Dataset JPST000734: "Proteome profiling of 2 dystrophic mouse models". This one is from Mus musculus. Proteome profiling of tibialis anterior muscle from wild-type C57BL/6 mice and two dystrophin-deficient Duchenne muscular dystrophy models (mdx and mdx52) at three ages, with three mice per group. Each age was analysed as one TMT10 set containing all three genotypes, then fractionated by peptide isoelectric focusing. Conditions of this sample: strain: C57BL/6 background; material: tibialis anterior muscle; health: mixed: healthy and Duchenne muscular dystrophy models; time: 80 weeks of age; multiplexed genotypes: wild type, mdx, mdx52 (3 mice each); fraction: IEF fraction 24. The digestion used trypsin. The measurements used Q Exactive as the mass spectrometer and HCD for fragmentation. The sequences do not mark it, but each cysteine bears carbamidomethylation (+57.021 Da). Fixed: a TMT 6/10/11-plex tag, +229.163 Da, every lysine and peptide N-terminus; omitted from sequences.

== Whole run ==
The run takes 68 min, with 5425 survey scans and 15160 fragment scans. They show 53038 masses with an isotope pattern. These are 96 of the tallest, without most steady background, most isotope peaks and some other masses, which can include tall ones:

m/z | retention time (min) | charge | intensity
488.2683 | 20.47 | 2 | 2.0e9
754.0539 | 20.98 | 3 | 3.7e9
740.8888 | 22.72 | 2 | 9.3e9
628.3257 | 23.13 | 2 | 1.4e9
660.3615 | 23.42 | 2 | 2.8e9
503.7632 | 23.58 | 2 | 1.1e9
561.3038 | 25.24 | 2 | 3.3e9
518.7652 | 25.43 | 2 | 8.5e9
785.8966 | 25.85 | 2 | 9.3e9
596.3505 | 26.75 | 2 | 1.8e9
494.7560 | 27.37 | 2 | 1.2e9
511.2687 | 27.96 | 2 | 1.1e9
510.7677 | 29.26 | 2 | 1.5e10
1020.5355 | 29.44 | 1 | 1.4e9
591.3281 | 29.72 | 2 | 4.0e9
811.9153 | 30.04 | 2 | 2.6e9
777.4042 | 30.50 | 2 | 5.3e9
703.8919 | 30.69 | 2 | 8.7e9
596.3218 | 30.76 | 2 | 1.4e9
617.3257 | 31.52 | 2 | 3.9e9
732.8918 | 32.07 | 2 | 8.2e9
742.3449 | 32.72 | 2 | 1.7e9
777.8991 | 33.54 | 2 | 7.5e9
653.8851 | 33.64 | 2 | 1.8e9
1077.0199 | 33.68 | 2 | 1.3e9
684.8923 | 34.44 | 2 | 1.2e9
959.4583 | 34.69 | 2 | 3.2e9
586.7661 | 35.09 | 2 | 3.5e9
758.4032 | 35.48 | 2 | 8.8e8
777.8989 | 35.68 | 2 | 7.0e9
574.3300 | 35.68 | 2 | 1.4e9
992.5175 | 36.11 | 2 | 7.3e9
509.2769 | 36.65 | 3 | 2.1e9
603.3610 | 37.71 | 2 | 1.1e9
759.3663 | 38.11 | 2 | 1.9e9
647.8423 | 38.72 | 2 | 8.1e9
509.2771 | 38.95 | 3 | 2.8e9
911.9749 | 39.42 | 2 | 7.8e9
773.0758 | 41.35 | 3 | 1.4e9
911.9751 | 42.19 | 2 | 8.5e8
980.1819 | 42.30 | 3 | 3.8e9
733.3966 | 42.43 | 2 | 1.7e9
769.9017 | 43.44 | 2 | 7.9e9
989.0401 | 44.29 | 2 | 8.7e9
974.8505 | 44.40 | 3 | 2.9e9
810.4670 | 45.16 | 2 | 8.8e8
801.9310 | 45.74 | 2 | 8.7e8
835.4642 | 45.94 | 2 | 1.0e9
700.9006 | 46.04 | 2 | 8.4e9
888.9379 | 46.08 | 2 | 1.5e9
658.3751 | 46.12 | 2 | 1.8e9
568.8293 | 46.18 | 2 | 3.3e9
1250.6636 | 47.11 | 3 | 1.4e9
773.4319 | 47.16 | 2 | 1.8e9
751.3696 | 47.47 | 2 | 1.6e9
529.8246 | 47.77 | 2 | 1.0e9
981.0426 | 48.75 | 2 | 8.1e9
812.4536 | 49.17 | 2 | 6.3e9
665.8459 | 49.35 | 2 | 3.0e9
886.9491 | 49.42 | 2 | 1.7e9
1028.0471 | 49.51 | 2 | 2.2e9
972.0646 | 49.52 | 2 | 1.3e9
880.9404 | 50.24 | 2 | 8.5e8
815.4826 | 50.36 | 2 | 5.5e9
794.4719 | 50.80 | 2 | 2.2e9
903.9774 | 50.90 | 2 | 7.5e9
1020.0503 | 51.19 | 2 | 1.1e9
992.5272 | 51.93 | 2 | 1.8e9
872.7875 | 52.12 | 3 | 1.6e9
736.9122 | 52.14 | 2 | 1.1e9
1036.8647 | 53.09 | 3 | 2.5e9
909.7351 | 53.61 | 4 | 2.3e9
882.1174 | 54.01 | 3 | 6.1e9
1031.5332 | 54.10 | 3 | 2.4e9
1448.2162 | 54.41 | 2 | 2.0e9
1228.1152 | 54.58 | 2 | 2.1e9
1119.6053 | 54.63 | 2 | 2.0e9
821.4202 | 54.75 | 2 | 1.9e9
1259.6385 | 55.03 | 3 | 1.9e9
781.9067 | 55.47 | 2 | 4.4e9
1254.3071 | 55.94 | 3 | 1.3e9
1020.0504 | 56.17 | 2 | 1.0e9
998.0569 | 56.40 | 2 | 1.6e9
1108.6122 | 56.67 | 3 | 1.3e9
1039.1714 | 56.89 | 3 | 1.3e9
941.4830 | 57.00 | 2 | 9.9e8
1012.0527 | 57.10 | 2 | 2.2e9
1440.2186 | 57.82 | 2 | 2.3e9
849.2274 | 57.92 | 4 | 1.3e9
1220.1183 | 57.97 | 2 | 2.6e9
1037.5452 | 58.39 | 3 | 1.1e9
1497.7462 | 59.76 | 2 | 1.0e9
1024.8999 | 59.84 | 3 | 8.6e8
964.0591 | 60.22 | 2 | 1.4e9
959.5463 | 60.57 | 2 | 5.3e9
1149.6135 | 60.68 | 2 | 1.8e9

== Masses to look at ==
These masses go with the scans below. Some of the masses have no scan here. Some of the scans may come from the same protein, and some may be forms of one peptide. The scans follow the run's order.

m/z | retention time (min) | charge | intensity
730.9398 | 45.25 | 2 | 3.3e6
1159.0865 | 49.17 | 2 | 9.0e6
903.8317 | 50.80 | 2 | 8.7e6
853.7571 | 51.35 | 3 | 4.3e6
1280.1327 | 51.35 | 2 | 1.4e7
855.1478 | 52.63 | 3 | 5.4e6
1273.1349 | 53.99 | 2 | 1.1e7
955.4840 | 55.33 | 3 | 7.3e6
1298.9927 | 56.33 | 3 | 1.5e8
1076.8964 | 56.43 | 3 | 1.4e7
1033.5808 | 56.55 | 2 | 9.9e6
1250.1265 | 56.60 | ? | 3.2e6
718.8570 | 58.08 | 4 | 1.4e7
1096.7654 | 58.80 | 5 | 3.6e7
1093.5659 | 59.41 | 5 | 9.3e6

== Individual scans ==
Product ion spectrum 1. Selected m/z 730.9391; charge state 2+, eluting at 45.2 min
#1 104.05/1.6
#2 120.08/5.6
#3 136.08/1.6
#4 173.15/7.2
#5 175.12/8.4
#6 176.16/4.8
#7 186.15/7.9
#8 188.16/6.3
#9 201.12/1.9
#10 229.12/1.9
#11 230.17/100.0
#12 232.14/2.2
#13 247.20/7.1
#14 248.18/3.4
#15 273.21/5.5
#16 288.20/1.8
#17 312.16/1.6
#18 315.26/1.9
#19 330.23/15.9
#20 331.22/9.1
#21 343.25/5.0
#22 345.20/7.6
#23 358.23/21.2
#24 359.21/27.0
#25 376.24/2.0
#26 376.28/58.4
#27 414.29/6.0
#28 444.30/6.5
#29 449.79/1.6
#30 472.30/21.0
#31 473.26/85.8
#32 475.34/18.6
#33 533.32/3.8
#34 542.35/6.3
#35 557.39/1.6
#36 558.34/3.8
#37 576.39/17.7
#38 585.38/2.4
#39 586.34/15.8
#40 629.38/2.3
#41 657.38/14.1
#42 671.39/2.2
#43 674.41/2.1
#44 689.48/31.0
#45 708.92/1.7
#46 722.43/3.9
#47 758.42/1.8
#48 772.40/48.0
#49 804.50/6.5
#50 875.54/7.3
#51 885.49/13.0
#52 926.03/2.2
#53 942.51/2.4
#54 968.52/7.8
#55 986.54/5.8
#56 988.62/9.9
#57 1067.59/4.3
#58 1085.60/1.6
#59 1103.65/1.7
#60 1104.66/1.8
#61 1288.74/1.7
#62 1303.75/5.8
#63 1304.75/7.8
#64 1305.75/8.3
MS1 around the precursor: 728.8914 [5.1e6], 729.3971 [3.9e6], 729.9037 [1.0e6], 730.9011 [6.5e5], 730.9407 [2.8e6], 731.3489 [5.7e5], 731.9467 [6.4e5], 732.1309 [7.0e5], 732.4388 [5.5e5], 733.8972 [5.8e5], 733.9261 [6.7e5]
Peptide: QDIADLTVK (0.99)
Identified fragments: cleaved tag at 230.17, b2 at 473.26, y1 at 376.28, b5 at 772.40, y4 at 689.48, b1 at 358.23, y2 at 475.34, y3 at 576.39, a1 at 330.23, b3 at 586.34, b4 at 657.38, b6 at 885.49, y7 at 988.62, b7-H2O at 968.52, y6 at 875.54, y5 at 804.50, b7 at 986.54, b8-H2O at 1067.59, precursor-NH3²⁺ at 722.43, a3 at 558.34, a4 at 629.38, TV internal at 201.12, DI internal at 229.12, y8+i at 1104.66, y8 at 1103.65, b8 at 1085.60

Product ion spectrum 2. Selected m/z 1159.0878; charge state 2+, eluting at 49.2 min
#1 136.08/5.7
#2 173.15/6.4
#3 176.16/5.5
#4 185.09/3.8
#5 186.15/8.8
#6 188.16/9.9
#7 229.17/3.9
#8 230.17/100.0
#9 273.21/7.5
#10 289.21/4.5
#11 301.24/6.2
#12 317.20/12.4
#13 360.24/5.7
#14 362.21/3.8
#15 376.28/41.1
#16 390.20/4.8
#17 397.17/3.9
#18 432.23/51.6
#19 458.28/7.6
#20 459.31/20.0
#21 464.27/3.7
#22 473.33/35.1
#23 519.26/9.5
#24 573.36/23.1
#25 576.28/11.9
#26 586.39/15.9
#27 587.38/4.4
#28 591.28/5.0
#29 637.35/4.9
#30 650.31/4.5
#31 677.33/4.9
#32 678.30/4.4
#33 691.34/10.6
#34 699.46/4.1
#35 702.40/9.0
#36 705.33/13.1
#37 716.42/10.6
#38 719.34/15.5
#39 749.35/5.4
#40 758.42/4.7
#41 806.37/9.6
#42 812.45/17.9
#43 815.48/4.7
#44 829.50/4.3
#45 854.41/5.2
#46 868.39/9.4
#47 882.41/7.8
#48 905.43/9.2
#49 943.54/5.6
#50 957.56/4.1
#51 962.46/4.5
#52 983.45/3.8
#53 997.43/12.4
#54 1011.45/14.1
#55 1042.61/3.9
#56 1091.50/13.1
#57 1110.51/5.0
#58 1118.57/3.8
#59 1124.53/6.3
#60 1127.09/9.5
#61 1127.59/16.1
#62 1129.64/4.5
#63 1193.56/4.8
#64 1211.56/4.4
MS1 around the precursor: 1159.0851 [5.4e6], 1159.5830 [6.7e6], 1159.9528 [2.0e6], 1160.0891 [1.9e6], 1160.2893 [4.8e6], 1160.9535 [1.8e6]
Peptide: SDSGEYE(me)LSVQIENM(ox)K (0.45); SDSGE(me)YELSVQIENM(ox)K (0.45); something unlisted (0.10)
The site of the modification is ambiguous.
Identified fragments (top candidate): cleaved tag at 230.17, b2 at 432.23, y1 at 376.28, y3-CH4SO at 573.36, y2-CH4SO at 459.31, precursor-CH4SO²⁺+i at 1127.59, b7 at 1011.45, b5 at 705.33, b1 at 317.20, b4 at 576.28, b3 at 519.26, precursor-CH4SO²⁺ at 1127.09, b6 at 868.39, y4-CH4SO at 702.40, b8 at 1124.53, immonium Y at 136.08, y6-CH4SO at 943.54, a5 at 677.33, y3 at 637.35, b9-H2O at 1193.56, y5-CH4SO at 815.48, y8-CH4SO at 1129.64, a1 at 289.21, b9 at 1211.56, y7-CH4SO at 1042.61, a7 at 983.45

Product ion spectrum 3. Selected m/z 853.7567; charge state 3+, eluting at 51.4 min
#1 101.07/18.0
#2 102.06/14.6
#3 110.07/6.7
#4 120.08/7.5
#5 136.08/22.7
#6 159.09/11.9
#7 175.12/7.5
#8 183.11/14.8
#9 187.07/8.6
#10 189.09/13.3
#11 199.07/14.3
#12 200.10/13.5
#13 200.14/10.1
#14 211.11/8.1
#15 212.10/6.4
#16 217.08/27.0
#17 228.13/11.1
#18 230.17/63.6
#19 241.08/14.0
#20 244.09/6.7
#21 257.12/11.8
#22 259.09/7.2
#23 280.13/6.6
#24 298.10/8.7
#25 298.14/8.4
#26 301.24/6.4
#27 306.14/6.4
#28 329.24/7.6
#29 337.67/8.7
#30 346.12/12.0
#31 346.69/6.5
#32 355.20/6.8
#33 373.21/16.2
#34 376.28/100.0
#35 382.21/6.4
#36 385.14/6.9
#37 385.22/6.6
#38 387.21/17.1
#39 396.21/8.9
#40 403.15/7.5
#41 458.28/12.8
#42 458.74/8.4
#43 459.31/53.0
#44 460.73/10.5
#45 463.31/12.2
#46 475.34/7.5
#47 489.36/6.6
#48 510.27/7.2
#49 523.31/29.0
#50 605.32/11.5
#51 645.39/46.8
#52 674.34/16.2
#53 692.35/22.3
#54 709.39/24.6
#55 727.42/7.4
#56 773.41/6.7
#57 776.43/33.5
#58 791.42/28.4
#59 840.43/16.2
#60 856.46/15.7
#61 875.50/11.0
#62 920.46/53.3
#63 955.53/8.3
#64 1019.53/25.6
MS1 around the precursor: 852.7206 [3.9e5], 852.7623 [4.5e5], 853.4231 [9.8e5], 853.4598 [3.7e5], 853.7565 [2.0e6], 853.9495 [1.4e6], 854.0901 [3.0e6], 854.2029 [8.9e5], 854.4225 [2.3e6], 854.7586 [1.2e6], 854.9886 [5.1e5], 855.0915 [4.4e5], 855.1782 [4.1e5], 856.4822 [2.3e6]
Peptide: VEM(ox)SVEVSEEGAQVMWM(ox)K (0.99)
Identified fragments: y1 at 376.28, cleaved tag at 230.17, b6 at 920.46, y2-CH4SO at 459.31, y3-CH4SO at 645.39, y4-CH4SO at 776.43, y2 at 523.31, b5 at 791.42, b7 at 1019.53, y3 at 709.39, b4 at 692.35, immonium Q at 101.07, b4-H2O at 674.34, y4 at 840.43, b6-CH4SO at 856.46, immonium E at 102.06, b2 at 458.28, SEE internal at 346.12, immonium W at 159.09, GAQ internal at 257.12, b3 at 605.32, y5-CH4SO at 875.50, b7-CH4SO at 955.53, b1 at 329.24, SEEG internal at 403.15, b5-CH4SO at 727.42, y3²⁺ at 355.20, b5-H2O at 773.41, y3-NH3²⁺ at 346.69, a1 at 301.24

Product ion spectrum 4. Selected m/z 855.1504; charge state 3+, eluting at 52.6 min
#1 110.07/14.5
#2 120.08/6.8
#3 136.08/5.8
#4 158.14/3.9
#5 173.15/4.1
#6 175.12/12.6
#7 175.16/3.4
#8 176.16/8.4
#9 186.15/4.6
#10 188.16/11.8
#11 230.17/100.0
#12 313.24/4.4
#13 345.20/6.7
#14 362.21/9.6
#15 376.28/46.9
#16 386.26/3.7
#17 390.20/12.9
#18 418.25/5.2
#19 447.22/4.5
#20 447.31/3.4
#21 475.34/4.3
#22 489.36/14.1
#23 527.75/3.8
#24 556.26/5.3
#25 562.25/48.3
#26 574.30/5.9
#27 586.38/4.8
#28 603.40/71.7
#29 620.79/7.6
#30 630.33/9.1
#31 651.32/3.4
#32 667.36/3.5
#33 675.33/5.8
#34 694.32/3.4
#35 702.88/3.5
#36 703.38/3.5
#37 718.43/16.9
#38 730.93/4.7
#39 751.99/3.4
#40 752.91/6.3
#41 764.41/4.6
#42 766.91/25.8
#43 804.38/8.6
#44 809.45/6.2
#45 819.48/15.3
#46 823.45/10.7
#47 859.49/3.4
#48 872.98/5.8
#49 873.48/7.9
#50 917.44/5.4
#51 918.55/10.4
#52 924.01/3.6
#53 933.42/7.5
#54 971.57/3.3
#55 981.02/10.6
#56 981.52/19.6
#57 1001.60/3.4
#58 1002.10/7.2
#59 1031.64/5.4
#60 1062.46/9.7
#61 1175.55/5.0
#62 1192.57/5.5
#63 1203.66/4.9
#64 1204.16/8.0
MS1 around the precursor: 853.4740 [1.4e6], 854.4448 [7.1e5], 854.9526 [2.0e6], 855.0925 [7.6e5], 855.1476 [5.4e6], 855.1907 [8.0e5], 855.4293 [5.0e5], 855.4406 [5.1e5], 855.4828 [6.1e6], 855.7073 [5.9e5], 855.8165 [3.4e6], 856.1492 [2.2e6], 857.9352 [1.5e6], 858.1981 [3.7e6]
Peptide: CGDLEEELKIVTN(deam)NLK (0.99)
Identified fragments: cleaved tag at 230.17, y3 at 603.40, b3 at 562.25, y1 at 376.28, b9²⁺ at 766.91, b13²⁺+i at 981.52, y4 at 718.43, y5 at 819.48, y2 at 489.36, b1 at 390.20, b10²⁺ at 823.45, b13²⁺ at 981.02, y6 at 918.55, b7 at 1062.46, a1 at 362.21, b5 at 804.38, b11²⁺+i at 873.48, b6 at 933.42, y13²⁺+i at 1002.10, b4 at 675.33, b11²⁺ at 872.98, y7 at 1031.64, b8 at 1175.55, y3-NH3 at 586.38, b2 at 447.22, y13²⁺ at 1001.60

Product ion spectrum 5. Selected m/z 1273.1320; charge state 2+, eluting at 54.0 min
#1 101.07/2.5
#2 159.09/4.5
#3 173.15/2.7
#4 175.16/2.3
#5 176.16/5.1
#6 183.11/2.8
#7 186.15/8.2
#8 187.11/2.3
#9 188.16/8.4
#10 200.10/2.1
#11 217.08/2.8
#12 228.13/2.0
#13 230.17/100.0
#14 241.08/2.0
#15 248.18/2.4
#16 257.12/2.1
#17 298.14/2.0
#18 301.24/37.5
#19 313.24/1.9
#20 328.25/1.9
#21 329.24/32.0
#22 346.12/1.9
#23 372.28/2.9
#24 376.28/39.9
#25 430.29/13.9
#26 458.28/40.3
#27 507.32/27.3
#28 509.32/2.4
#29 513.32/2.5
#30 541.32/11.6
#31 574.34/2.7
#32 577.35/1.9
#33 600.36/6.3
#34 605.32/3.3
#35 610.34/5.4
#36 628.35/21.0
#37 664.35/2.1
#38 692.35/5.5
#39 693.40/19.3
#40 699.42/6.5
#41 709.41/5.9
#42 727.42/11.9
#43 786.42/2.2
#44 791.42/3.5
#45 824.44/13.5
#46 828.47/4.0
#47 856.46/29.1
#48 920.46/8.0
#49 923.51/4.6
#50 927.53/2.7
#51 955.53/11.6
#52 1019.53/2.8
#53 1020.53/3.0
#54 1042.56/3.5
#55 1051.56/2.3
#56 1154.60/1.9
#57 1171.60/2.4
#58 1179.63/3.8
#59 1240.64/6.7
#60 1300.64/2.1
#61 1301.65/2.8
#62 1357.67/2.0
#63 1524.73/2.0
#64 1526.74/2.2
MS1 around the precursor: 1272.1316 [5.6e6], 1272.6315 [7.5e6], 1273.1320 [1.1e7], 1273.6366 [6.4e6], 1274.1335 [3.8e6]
Peptide: VEM(ox)SVEVSEEGAQVMWMK isolated at M+2 (0.99)
Identified fragments: cleaved tag at 230.17, b2 at 458.28, y1 at 376.28, a1 at 301.24, b1 at 329.24, b6-CH4SO at 856.46, y2 at 507.32, b4-CH4SO at 628.35, y3 at 693.40, a2 at 430.29, y4 at 824.44, b5-CH4SO at 727.42, b7-CH4SO at 955.53, b3-CH4SO at 541.32, b6 at 920.46, b4 at 692.35, y5 at 923.51, immonium W at 159.09, y8 at 1179.63, b8-CH4SO at 1042.56, b5 at 791.42, b3 at 605.32, b7+i at 1020.53, SE internal at 217.08, b7 at 1019.53, b10-CH4SO+i at 1301.65, immonium Q at 101.07, b9-CH4SO at 1171.60, y6 at 1051.56, SV internal at 187.11, GAQ internal at 257.12, a4 at 664.35, AQ internal at 200.10, b10-CH4SO at 1300.64, y11 at 1524.73, QV internal at 228.13, b11-CH4SO at 1357.67, SEE internal at 346.12

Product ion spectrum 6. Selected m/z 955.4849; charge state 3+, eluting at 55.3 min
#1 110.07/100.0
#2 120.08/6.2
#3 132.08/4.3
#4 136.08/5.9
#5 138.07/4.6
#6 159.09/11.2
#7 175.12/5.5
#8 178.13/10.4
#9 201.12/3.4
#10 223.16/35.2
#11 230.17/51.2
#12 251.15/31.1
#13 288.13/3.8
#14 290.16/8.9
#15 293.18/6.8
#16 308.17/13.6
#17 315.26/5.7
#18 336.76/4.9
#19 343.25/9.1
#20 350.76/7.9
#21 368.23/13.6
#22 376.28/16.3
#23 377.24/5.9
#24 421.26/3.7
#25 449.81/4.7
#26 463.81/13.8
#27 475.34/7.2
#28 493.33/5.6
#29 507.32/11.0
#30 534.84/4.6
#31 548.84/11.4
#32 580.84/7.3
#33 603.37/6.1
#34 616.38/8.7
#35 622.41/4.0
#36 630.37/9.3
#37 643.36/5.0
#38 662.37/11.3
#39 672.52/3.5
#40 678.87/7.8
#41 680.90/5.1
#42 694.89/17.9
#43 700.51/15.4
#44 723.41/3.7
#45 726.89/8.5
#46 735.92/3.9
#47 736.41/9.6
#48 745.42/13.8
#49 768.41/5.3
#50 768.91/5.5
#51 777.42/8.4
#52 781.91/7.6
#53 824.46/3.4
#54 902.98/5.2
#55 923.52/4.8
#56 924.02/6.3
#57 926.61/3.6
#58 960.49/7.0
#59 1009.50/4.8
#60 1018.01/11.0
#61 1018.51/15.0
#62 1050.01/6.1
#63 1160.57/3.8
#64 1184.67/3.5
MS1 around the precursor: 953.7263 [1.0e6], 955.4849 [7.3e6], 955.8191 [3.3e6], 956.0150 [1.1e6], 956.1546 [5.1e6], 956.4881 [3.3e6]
Peptide: LKPESM(ox)YETWEDDLDGIHIV (0.99)
Identified fragments: immonium H at 110.07, cleaved tag at 230.17, b2 at 700.51, b4²⁺ at 463.81, y3 at 368.23, GIH internal at 308.17, b7²⁺ at 662.37, immonium W at 159.09, b5²⁺ at 507.32, b1 at 343.25, b8²⁺ at 726.89, b9²⁺ at 777.42, b2²⁺ at 350.76, b6²⁺ at 580.84, b13²⁺ at 1050.01, immonium Y at 136.08, a1 at 315.26, b9-H2O²⁺+i at 768.91, b9-H2O²⁺ at 768.41, GIHI internal at 421.26, b4 at 926.61, a2 at 672.52

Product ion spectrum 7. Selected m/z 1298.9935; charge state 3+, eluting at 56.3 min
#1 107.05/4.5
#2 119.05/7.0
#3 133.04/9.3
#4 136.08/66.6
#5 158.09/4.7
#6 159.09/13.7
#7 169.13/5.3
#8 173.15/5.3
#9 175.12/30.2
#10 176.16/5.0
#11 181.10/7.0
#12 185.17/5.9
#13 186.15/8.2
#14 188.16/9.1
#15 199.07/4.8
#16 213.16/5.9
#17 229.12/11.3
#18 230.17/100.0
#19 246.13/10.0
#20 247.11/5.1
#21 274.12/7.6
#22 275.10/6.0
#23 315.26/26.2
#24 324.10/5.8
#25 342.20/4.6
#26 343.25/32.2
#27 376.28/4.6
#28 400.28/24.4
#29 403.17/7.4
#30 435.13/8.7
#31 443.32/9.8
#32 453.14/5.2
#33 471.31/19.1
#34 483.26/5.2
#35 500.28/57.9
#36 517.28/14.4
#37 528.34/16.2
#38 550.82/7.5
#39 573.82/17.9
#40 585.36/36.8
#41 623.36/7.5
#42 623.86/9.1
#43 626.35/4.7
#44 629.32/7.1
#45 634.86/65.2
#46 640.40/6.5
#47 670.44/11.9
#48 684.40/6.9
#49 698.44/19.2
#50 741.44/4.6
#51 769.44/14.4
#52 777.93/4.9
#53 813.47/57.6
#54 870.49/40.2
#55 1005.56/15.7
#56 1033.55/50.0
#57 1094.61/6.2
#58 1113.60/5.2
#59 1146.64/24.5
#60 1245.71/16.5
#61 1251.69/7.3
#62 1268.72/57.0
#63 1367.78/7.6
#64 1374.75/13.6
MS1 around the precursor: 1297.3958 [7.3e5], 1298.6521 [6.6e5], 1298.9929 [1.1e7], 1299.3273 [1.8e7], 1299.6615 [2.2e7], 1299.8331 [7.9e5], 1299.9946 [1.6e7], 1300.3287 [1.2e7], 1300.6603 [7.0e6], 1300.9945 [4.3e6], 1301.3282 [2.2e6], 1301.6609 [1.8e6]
Peptide: IGAGGIDGYLVEYCLEGSEEWVPANKEPVER (0.99)
Identified fragments: cleaved tag at 230.17, immonium Y at 136.08, y9²⁺ at 634.86, y4 at 500.28, b7 at 813.47, y9 at 1268.72, b9 at 1033.55, b8 at 870.49, b5 at 585.36, b1 at 343.25, y1 at 175.12, a1 at 315.26, b10 at 1146.64, b2 at 400.28, b6 at 698.44, b3 at 471.31, b11 at 1245.71, b4 at 528.34, a9 at 1005.56, PANKE internal at 769.44, immonium W at 159.09, b12 at 1374.75, a6 at 670.44, ID internal at 229.12, CL-CO internal at 246.13, a3 at 443.32, immonium C(cam) at 133.04, EYC-H2O internal at 435.13, y10 at 1367.78, CL internal at 274.12, y7²⁺ at 550.82, CLE internal at 403.17, y9-NH3 at 1251.69, y5 at 629.32, y10²⁺ at 684.40, PANK internal at 640.40, LV-CO internal at 185.17, LV internal at 213.16, YC internal at 324.10, y4-NH3 at 483.26, EYC internal at 453.14, y1-NH3 at 158.09, y9-NH3²⁺ at 626.35, LVE internal at 342.20

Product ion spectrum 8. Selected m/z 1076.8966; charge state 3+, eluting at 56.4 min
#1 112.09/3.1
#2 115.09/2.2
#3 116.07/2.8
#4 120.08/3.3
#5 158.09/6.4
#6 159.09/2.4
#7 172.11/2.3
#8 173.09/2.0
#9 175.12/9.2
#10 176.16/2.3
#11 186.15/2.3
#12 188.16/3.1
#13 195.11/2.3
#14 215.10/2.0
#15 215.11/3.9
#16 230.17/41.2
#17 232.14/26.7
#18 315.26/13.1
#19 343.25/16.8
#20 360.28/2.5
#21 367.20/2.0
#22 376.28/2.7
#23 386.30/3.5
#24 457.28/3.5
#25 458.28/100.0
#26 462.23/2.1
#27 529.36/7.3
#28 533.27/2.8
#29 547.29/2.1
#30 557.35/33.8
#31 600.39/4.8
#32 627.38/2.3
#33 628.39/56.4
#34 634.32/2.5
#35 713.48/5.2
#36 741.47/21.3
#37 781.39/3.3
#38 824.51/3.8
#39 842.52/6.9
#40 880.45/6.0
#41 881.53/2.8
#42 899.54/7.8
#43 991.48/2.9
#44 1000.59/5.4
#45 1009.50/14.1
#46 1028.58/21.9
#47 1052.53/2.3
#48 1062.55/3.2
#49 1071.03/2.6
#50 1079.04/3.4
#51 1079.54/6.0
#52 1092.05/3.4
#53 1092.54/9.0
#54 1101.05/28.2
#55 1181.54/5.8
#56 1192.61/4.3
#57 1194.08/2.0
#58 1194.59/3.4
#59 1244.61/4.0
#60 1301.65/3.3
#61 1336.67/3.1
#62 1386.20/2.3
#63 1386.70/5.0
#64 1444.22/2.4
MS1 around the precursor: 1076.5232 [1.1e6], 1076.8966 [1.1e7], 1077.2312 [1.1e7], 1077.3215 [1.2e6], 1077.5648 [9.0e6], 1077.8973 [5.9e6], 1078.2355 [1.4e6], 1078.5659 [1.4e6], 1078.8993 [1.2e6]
Peptide: LDVAITGEPPPTATWLRGDEVFTATEGR (0.99)
Identified fragments: b2 at 458.28, b4 at 628.39, cleaved tag at 230.17, b3 at 557.35, y20²⁺ at 1101.05, y2 at 232.14, b8 at 1028.58, b5 at 741.47, b1 at 343.25, y9 at 1009.50, a1 at 315.26, y1 at 175.12, y20-NH3²⁺ at 1092.54, b7 at 899.54, a3 at 529.36, b6 at 842.52, y1-NH3 at 158.09, y8 at 880.45, y11 at 1181.54, a8 at 1000.59, a5 at 713.48, y26²⁺+i at 1386.70, a4 at 600.39, y23²⁺ at 1244.61, y2-NH3 at 215.11, b6-H2O at 824.51, y20-H2O²⁺ at 1092.05, y22²⁺+i at 1194.59, y7 at 781.39, immonium F at 120.08, immonium R-NH3 at 112.09, y25²⁺ at 1336.67, y9-H2O at 991.48, y5 at 533.27, b7-H2O at 881.53, y6 at 634.32, immonium W at 159.09, PP internal at 195.11, y19²⁺ at 1052.53, y26²⁺ at 1386.20, y4 at 462.23, TA internal at 173.09, DV internal at 215.10, PPTA internal at 367.20, y22²⁺ at 1194.08

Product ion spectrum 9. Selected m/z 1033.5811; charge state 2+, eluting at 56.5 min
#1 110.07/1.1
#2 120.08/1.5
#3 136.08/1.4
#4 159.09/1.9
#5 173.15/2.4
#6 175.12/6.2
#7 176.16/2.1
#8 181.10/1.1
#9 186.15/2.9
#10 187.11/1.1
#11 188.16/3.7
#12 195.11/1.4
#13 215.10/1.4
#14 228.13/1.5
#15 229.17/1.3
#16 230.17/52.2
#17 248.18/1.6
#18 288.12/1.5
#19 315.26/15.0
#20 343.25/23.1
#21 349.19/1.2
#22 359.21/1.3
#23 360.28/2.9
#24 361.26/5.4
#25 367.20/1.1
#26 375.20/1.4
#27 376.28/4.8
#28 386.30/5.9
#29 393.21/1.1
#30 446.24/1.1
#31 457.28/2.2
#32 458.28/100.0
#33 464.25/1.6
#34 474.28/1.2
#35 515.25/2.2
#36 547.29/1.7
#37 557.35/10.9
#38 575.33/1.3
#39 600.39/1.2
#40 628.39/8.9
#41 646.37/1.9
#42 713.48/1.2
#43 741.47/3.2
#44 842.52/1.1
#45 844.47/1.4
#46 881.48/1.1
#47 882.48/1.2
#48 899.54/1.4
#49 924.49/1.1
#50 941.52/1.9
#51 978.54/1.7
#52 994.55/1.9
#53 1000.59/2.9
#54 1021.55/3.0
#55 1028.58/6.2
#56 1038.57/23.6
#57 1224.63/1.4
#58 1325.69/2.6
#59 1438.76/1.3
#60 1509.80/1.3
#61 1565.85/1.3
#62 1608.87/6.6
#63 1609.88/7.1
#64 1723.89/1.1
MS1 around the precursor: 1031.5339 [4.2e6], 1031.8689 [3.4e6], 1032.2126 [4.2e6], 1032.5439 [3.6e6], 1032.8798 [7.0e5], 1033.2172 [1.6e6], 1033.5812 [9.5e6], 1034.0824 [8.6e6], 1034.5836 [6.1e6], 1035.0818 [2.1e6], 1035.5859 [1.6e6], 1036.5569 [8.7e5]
Relative to scan 8, this peptide measures about 1162.52 Da lighter. The peaks in common include scan 8's b2, b3, b4, b5, b6, b7, b8 and y1.
Peptide: LDVAITGEPPPTATWLR (0.99)
Identified fragments: b2 at 458.28, cleaved tag at 230.17, y9 at 1038.57, b1 at 343.25, a1 at 315.26, b3 at 557.35, b4 at 628.39, y15+i at 1609.88, y15 at 1608.87, y1 at 175.12, b8 at 1028.58, b5 at 741.47, y9-NH3 at 1021.55, a8 at 1000.59, y12 at 1325.69, immonium W at 159.09, y8 at 941.52, y5 at 646.37, PPPTA internal at 464.25, TGE internal at 288.12, b7 at 899.54, y7 at 844.47, y11 at 1224.63, PP internal at 195.11, DV internal at 215.10, y14 at 1509.80, y4 at 575.33, y13 at 1438.76, a5 at 713.48, y3 at 474.28, a4 at 600.39, b6 at 842.52, y8-NH3 at 924.49, y16 at 1723.89, DV-CO internal at 187.11, PPPT internal at 393.21, PPTA internal at 367.20

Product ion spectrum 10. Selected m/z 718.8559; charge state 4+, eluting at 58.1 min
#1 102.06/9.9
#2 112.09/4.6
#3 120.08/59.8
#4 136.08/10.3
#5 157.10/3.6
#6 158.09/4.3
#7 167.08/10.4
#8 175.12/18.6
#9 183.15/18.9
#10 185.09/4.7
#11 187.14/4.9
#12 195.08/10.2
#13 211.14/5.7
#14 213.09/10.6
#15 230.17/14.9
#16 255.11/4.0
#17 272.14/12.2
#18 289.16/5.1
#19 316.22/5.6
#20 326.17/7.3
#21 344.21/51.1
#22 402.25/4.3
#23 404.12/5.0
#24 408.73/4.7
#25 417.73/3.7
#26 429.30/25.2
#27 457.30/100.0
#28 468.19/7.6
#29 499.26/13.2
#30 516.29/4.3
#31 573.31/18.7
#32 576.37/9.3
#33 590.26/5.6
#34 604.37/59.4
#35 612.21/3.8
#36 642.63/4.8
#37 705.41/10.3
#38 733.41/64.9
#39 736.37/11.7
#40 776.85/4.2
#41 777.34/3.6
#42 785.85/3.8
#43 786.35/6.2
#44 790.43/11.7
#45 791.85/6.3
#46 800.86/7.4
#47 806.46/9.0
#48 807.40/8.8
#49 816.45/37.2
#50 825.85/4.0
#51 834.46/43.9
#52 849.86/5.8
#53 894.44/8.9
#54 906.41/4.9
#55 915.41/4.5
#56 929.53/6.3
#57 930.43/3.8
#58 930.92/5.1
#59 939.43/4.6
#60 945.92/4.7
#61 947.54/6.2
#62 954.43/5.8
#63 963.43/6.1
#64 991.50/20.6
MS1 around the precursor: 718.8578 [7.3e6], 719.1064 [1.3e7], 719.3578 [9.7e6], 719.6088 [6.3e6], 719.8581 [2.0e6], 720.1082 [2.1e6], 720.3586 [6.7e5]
Peptide: NLFETLPLDSIGQGEPSAYGNINR with a calcium ion in place of two protons (+37.947 Da) (unlocalised) (0.90)
Identified fragments: b2 at 457.30, b4 at 733.41, immonium F at 120.08, b3 at 604.37, b1 at 344.21, b5 at 834.46, b5-H2O at 816.45, a2 at 429.30, y9 at 991.50, LP-CO internal at 183.15, y5 at 573.31, y1 at 175.12, cleaved tag at 230.17, y4-NH3 at 499.26, y2-NH3 at 272.14, y6 at 736.37, PS-H2O internal at 167.08, immonium Y at 136.08, a4 at 705.41, immonium E at 102.06, a3 at 576.37, a5 at 806.46, y8 at 894.44, y15²⁺ at 800.86, PLD internal at 326.17, b6-H2O at 929.53, y15-H2O²⁺ at 791.85, b6 at 947.54, y18²⁺ at 963.43, y18-H2O²⁺ at 954.43, LP internal at 211.14, a1 at 316.22, PSAYGN internal at 590.26, y2 at 289.16, PS internal at 185.09, immonium R-NH3 at 112.09, y3 at 402.25, y4 at 516.29, y1-NH3 at 158.09, PS-CO internal at 157.10

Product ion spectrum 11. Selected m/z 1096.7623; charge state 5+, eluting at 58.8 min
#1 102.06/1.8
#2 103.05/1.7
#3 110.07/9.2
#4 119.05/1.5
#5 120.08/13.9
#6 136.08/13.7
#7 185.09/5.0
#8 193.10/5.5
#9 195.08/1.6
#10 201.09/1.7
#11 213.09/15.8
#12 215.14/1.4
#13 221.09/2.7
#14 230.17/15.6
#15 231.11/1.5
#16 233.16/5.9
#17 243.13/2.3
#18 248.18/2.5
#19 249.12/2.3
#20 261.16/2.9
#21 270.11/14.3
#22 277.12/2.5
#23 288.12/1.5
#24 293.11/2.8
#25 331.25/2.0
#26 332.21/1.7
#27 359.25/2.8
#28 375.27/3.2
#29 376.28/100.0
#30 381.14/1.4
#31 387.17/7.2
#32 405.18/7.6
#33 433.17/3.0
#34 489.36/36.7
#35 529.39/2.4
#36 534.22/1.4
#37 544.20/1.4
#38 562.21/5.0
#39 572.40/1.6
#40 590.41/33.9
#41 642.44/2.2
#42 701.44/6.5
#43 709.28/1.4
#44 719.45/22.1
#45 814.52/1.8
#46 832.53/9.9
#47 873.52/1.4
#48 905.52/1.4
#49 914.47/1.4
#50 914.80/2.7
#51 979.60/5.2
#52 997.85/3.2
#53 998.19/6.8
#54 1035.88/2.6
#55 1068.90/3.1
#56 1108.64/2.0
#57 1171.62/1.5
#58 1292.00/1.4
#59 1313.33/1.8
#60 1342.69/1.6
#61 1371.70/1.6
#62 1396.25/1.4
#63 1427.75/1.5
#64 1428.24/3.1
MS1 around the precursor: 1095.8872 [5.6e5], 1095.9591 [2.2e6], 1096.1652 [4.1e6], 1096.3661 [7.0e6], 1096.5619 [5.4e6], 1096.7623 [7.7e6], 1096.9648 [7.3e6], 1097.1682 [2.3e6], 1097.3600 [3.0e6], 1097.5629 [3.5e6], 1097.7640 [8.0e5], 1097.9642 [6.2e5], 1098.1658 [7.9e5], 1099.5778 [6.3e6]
Peptide: KLKPESM(ox)YETWEDDLDGIHIVAFAEEADPDGYEFLETLK isolated at M+3 (0.85); something unlisted (0.15)
Identified fragments: y1 at 376.28, y2 at 489.36, y3 at 590.41, y4 at 719.45, DP internal at 213.09, cleaved tag at 230.17, PDG internal at 270.11, immonium F at 120.08, immonium Y at 136.08, y5 at 832.53, immonium H at 110.07, b19³⁺+i at 998.19, y4-H2O at 701.44, FL-CO internal at 233.16, GY-CO internal at 193.10, y6 at 979.60, PDGYE internal at 562.21, DP-CO internal at 185.09, b19³⁺ at 997.85, b18²⁺+i at 1428.24, PDGY internal at 433.17, FL internal at 261.16, YE internal at 293.11, y1-NH3 at 359.25, GY internal at 221.09, b17³⁺+i at 914.80, EF internal at 277.12, b3²⁺ at 529.39, EF-CO internal at 249.12, LE internal at 243.13, b5²⁺ at 642.44, y7 at 1108.64, immonium E at 102.06, y5-H2O at 814.52, AE internal at 201.09, y3-H2O at 572.40, b16²⁺ at 1342.69, b18²⁺ at 1427.75, TL internal at 215.14, PDGYEF internal at 709.28, b9²⁺ at 905.52, b17³⁺ at 914.47

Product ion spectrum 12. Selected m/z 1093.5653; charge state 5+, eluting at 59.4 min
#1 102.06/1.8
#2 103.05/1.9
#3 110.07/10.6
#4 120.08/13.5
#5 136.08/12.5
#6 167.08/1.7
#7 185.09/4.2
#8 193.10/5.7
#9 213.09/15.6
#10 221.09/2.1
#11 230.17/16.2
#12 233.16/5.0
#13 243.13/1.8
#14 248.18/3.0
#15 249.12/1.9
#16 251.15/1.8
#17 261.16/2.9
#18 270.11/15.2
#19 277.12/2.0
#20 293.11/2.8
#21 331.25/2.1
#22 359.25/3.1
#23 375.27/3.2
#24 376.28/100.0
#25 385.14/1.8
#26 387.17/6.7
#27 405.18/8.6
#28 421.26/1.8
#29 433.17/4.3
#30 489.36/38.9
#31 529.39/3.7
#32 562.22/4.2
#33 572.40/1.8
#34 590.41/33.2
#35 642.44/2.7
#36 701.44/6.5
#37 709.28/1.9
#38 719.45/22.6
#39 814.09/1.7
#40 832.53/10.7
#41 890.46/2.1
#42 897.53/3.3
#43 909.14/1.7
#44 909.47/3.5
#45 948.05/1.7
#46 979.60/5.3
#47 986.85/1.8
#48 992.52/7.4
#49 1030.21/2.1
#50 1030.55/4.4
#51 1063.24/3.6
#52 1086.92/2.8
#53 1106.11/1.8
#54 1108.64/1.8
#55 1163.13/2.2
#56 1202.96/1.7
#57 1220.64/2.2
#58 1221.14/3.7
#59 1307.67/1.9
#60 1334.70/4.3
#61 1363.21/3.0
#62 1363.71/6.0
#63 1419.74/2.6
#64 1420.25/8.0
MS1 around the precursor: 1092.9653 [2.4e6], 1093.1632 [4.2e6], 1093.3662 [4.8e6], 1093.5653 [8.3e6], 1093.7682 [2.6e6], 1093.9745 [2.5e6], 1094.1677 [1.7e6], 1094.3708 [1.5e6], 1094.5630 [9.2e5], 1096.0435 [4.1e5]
Peptide: KLKPESMYETWEDDLDGIHIVAFAEEADPDGYEFLETLK isolated at M+3 (0.99)
Identified fragments: y1 at 376.28, y2 at 489.36, y3 at 590.41, y4 at 719.45, cleaved tag at 230.17, DP internal at 213.09, PDG internal at 270.11, immonium F at 120.08, immonium Y at 136.08, y5 at 832.53, immonium H at 110.07, b18²⁺+i at 1420.25, b19³⁺ at 992.52, y4-H2O at 701.44, b17²⁺+i at 1363.71, GY-CO internal at 193.10, y6 at 979.60, FL-CO internal at 233.16, b20³⁺+i at 1030.55, b16²⁺ at 1334.70, PDGY internal at 433.17, DP-CO internal at 185.09, PDGYE internal at 562.22, b3²⁺ at 529.39, b14²⁺+i at 1221.14, b21³⁺ at 1063.24, b17³⁺+i at 909.47, b9²⁺ at 897.53, y1-NH3 at 359.25, b17²⁺ at 1363.21, FL internal at 261.16, b22³⁺ at 1086.92, YE internal at 293.11, b5²⁺ at 642.44, b18²⁺ at 1419.74, b13²⁺ at 1163.13, b14²⁺ at 1220.64, GY internal at 221.09, b20³⁺ at 1030.21, EF internal at 277.12, PDGYEF internal at 709.28, EF-CO internal at 249.12, b28³⁺ at 1307.67, DPDG internal at 385.14, immonium E at 102.06, y7 at 1108.64, y3-H2O at 572.40, LE internal at 243.13, IH internal at 251.15, GIHI internal at 421.26, b10²⁺ at 948.05, b14³⁺ at 814.09, b17³⁺ at 909.14

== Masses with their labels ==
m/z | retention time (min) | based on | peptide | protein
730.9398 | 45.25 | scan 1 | QDIADLTVK | Mybpc2
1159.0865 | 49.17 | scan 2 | SDSGEYE(me)LSVQIENM(ox)K (site uncertain) | Mybpc2
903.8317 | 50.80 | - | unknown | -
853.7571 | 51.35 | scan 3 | VEM(ox)SVEVSEEGAQVMWM(ox)K | Mybpc2
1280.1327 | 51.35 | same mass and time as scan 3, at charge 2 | VEM(ox)SVEVSEEGAQVMWM(ox)K | Mybpc2
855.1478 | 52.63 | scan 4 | CGDLEEELKIVTN(deam)NLK | Tpm2
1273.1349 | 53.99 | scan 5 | VEM(ox)SVEVSEEGAQVMWMK isolated at M+2 | Mybpc2
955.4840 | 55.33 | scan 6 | LKPESM(ox)YETWEDDLDGIHIV | Casq1
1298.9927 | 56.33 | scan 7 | IGAGGIDGYLVEYCLEGSEEWVPANKEPVER | Mybpc2
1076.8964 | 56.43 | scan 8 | LDVAITGEPPPTATWLRGDEVFTATEGR | Mybpc2
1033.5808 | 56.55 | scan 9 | LDVAITGEPPPTATWLR | Mybpc2
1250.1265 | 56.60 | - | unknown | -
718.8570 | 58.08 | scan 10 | NLFETLPLDSIGQGEPSAYGNINR, carrying a calcium ion in place of two protons (+37.947 Da) at an undetermined site | Xirp1
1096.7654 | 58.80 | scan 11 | KLKPESM(ox)YETWEDDLDGIHIVAFAEEADPDGYEFLETLK isolated at M+3 | Casq1
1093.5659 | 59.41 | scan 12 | KLKPESMYETWEDDLDGIHIVAFAEEADPDGYEFLETLK isolated at M+3 | Casq1

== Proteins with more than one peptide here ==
- Scans 1, 2, 3, 5, 7, 8 and 9: 6 peptides of Myosin-binding protein C, fast-type (Mybpc2, Q5XKE0). These scans cover residues 358-375, 438-446, 559-586, 758-788 and 900-915 of its 1136 residues.
- Scans 6, 11 and 12: 2 peptides of Calsequestrin-1 (Casq1, O09165). These scans cover residues 266-304 of its 405 residues.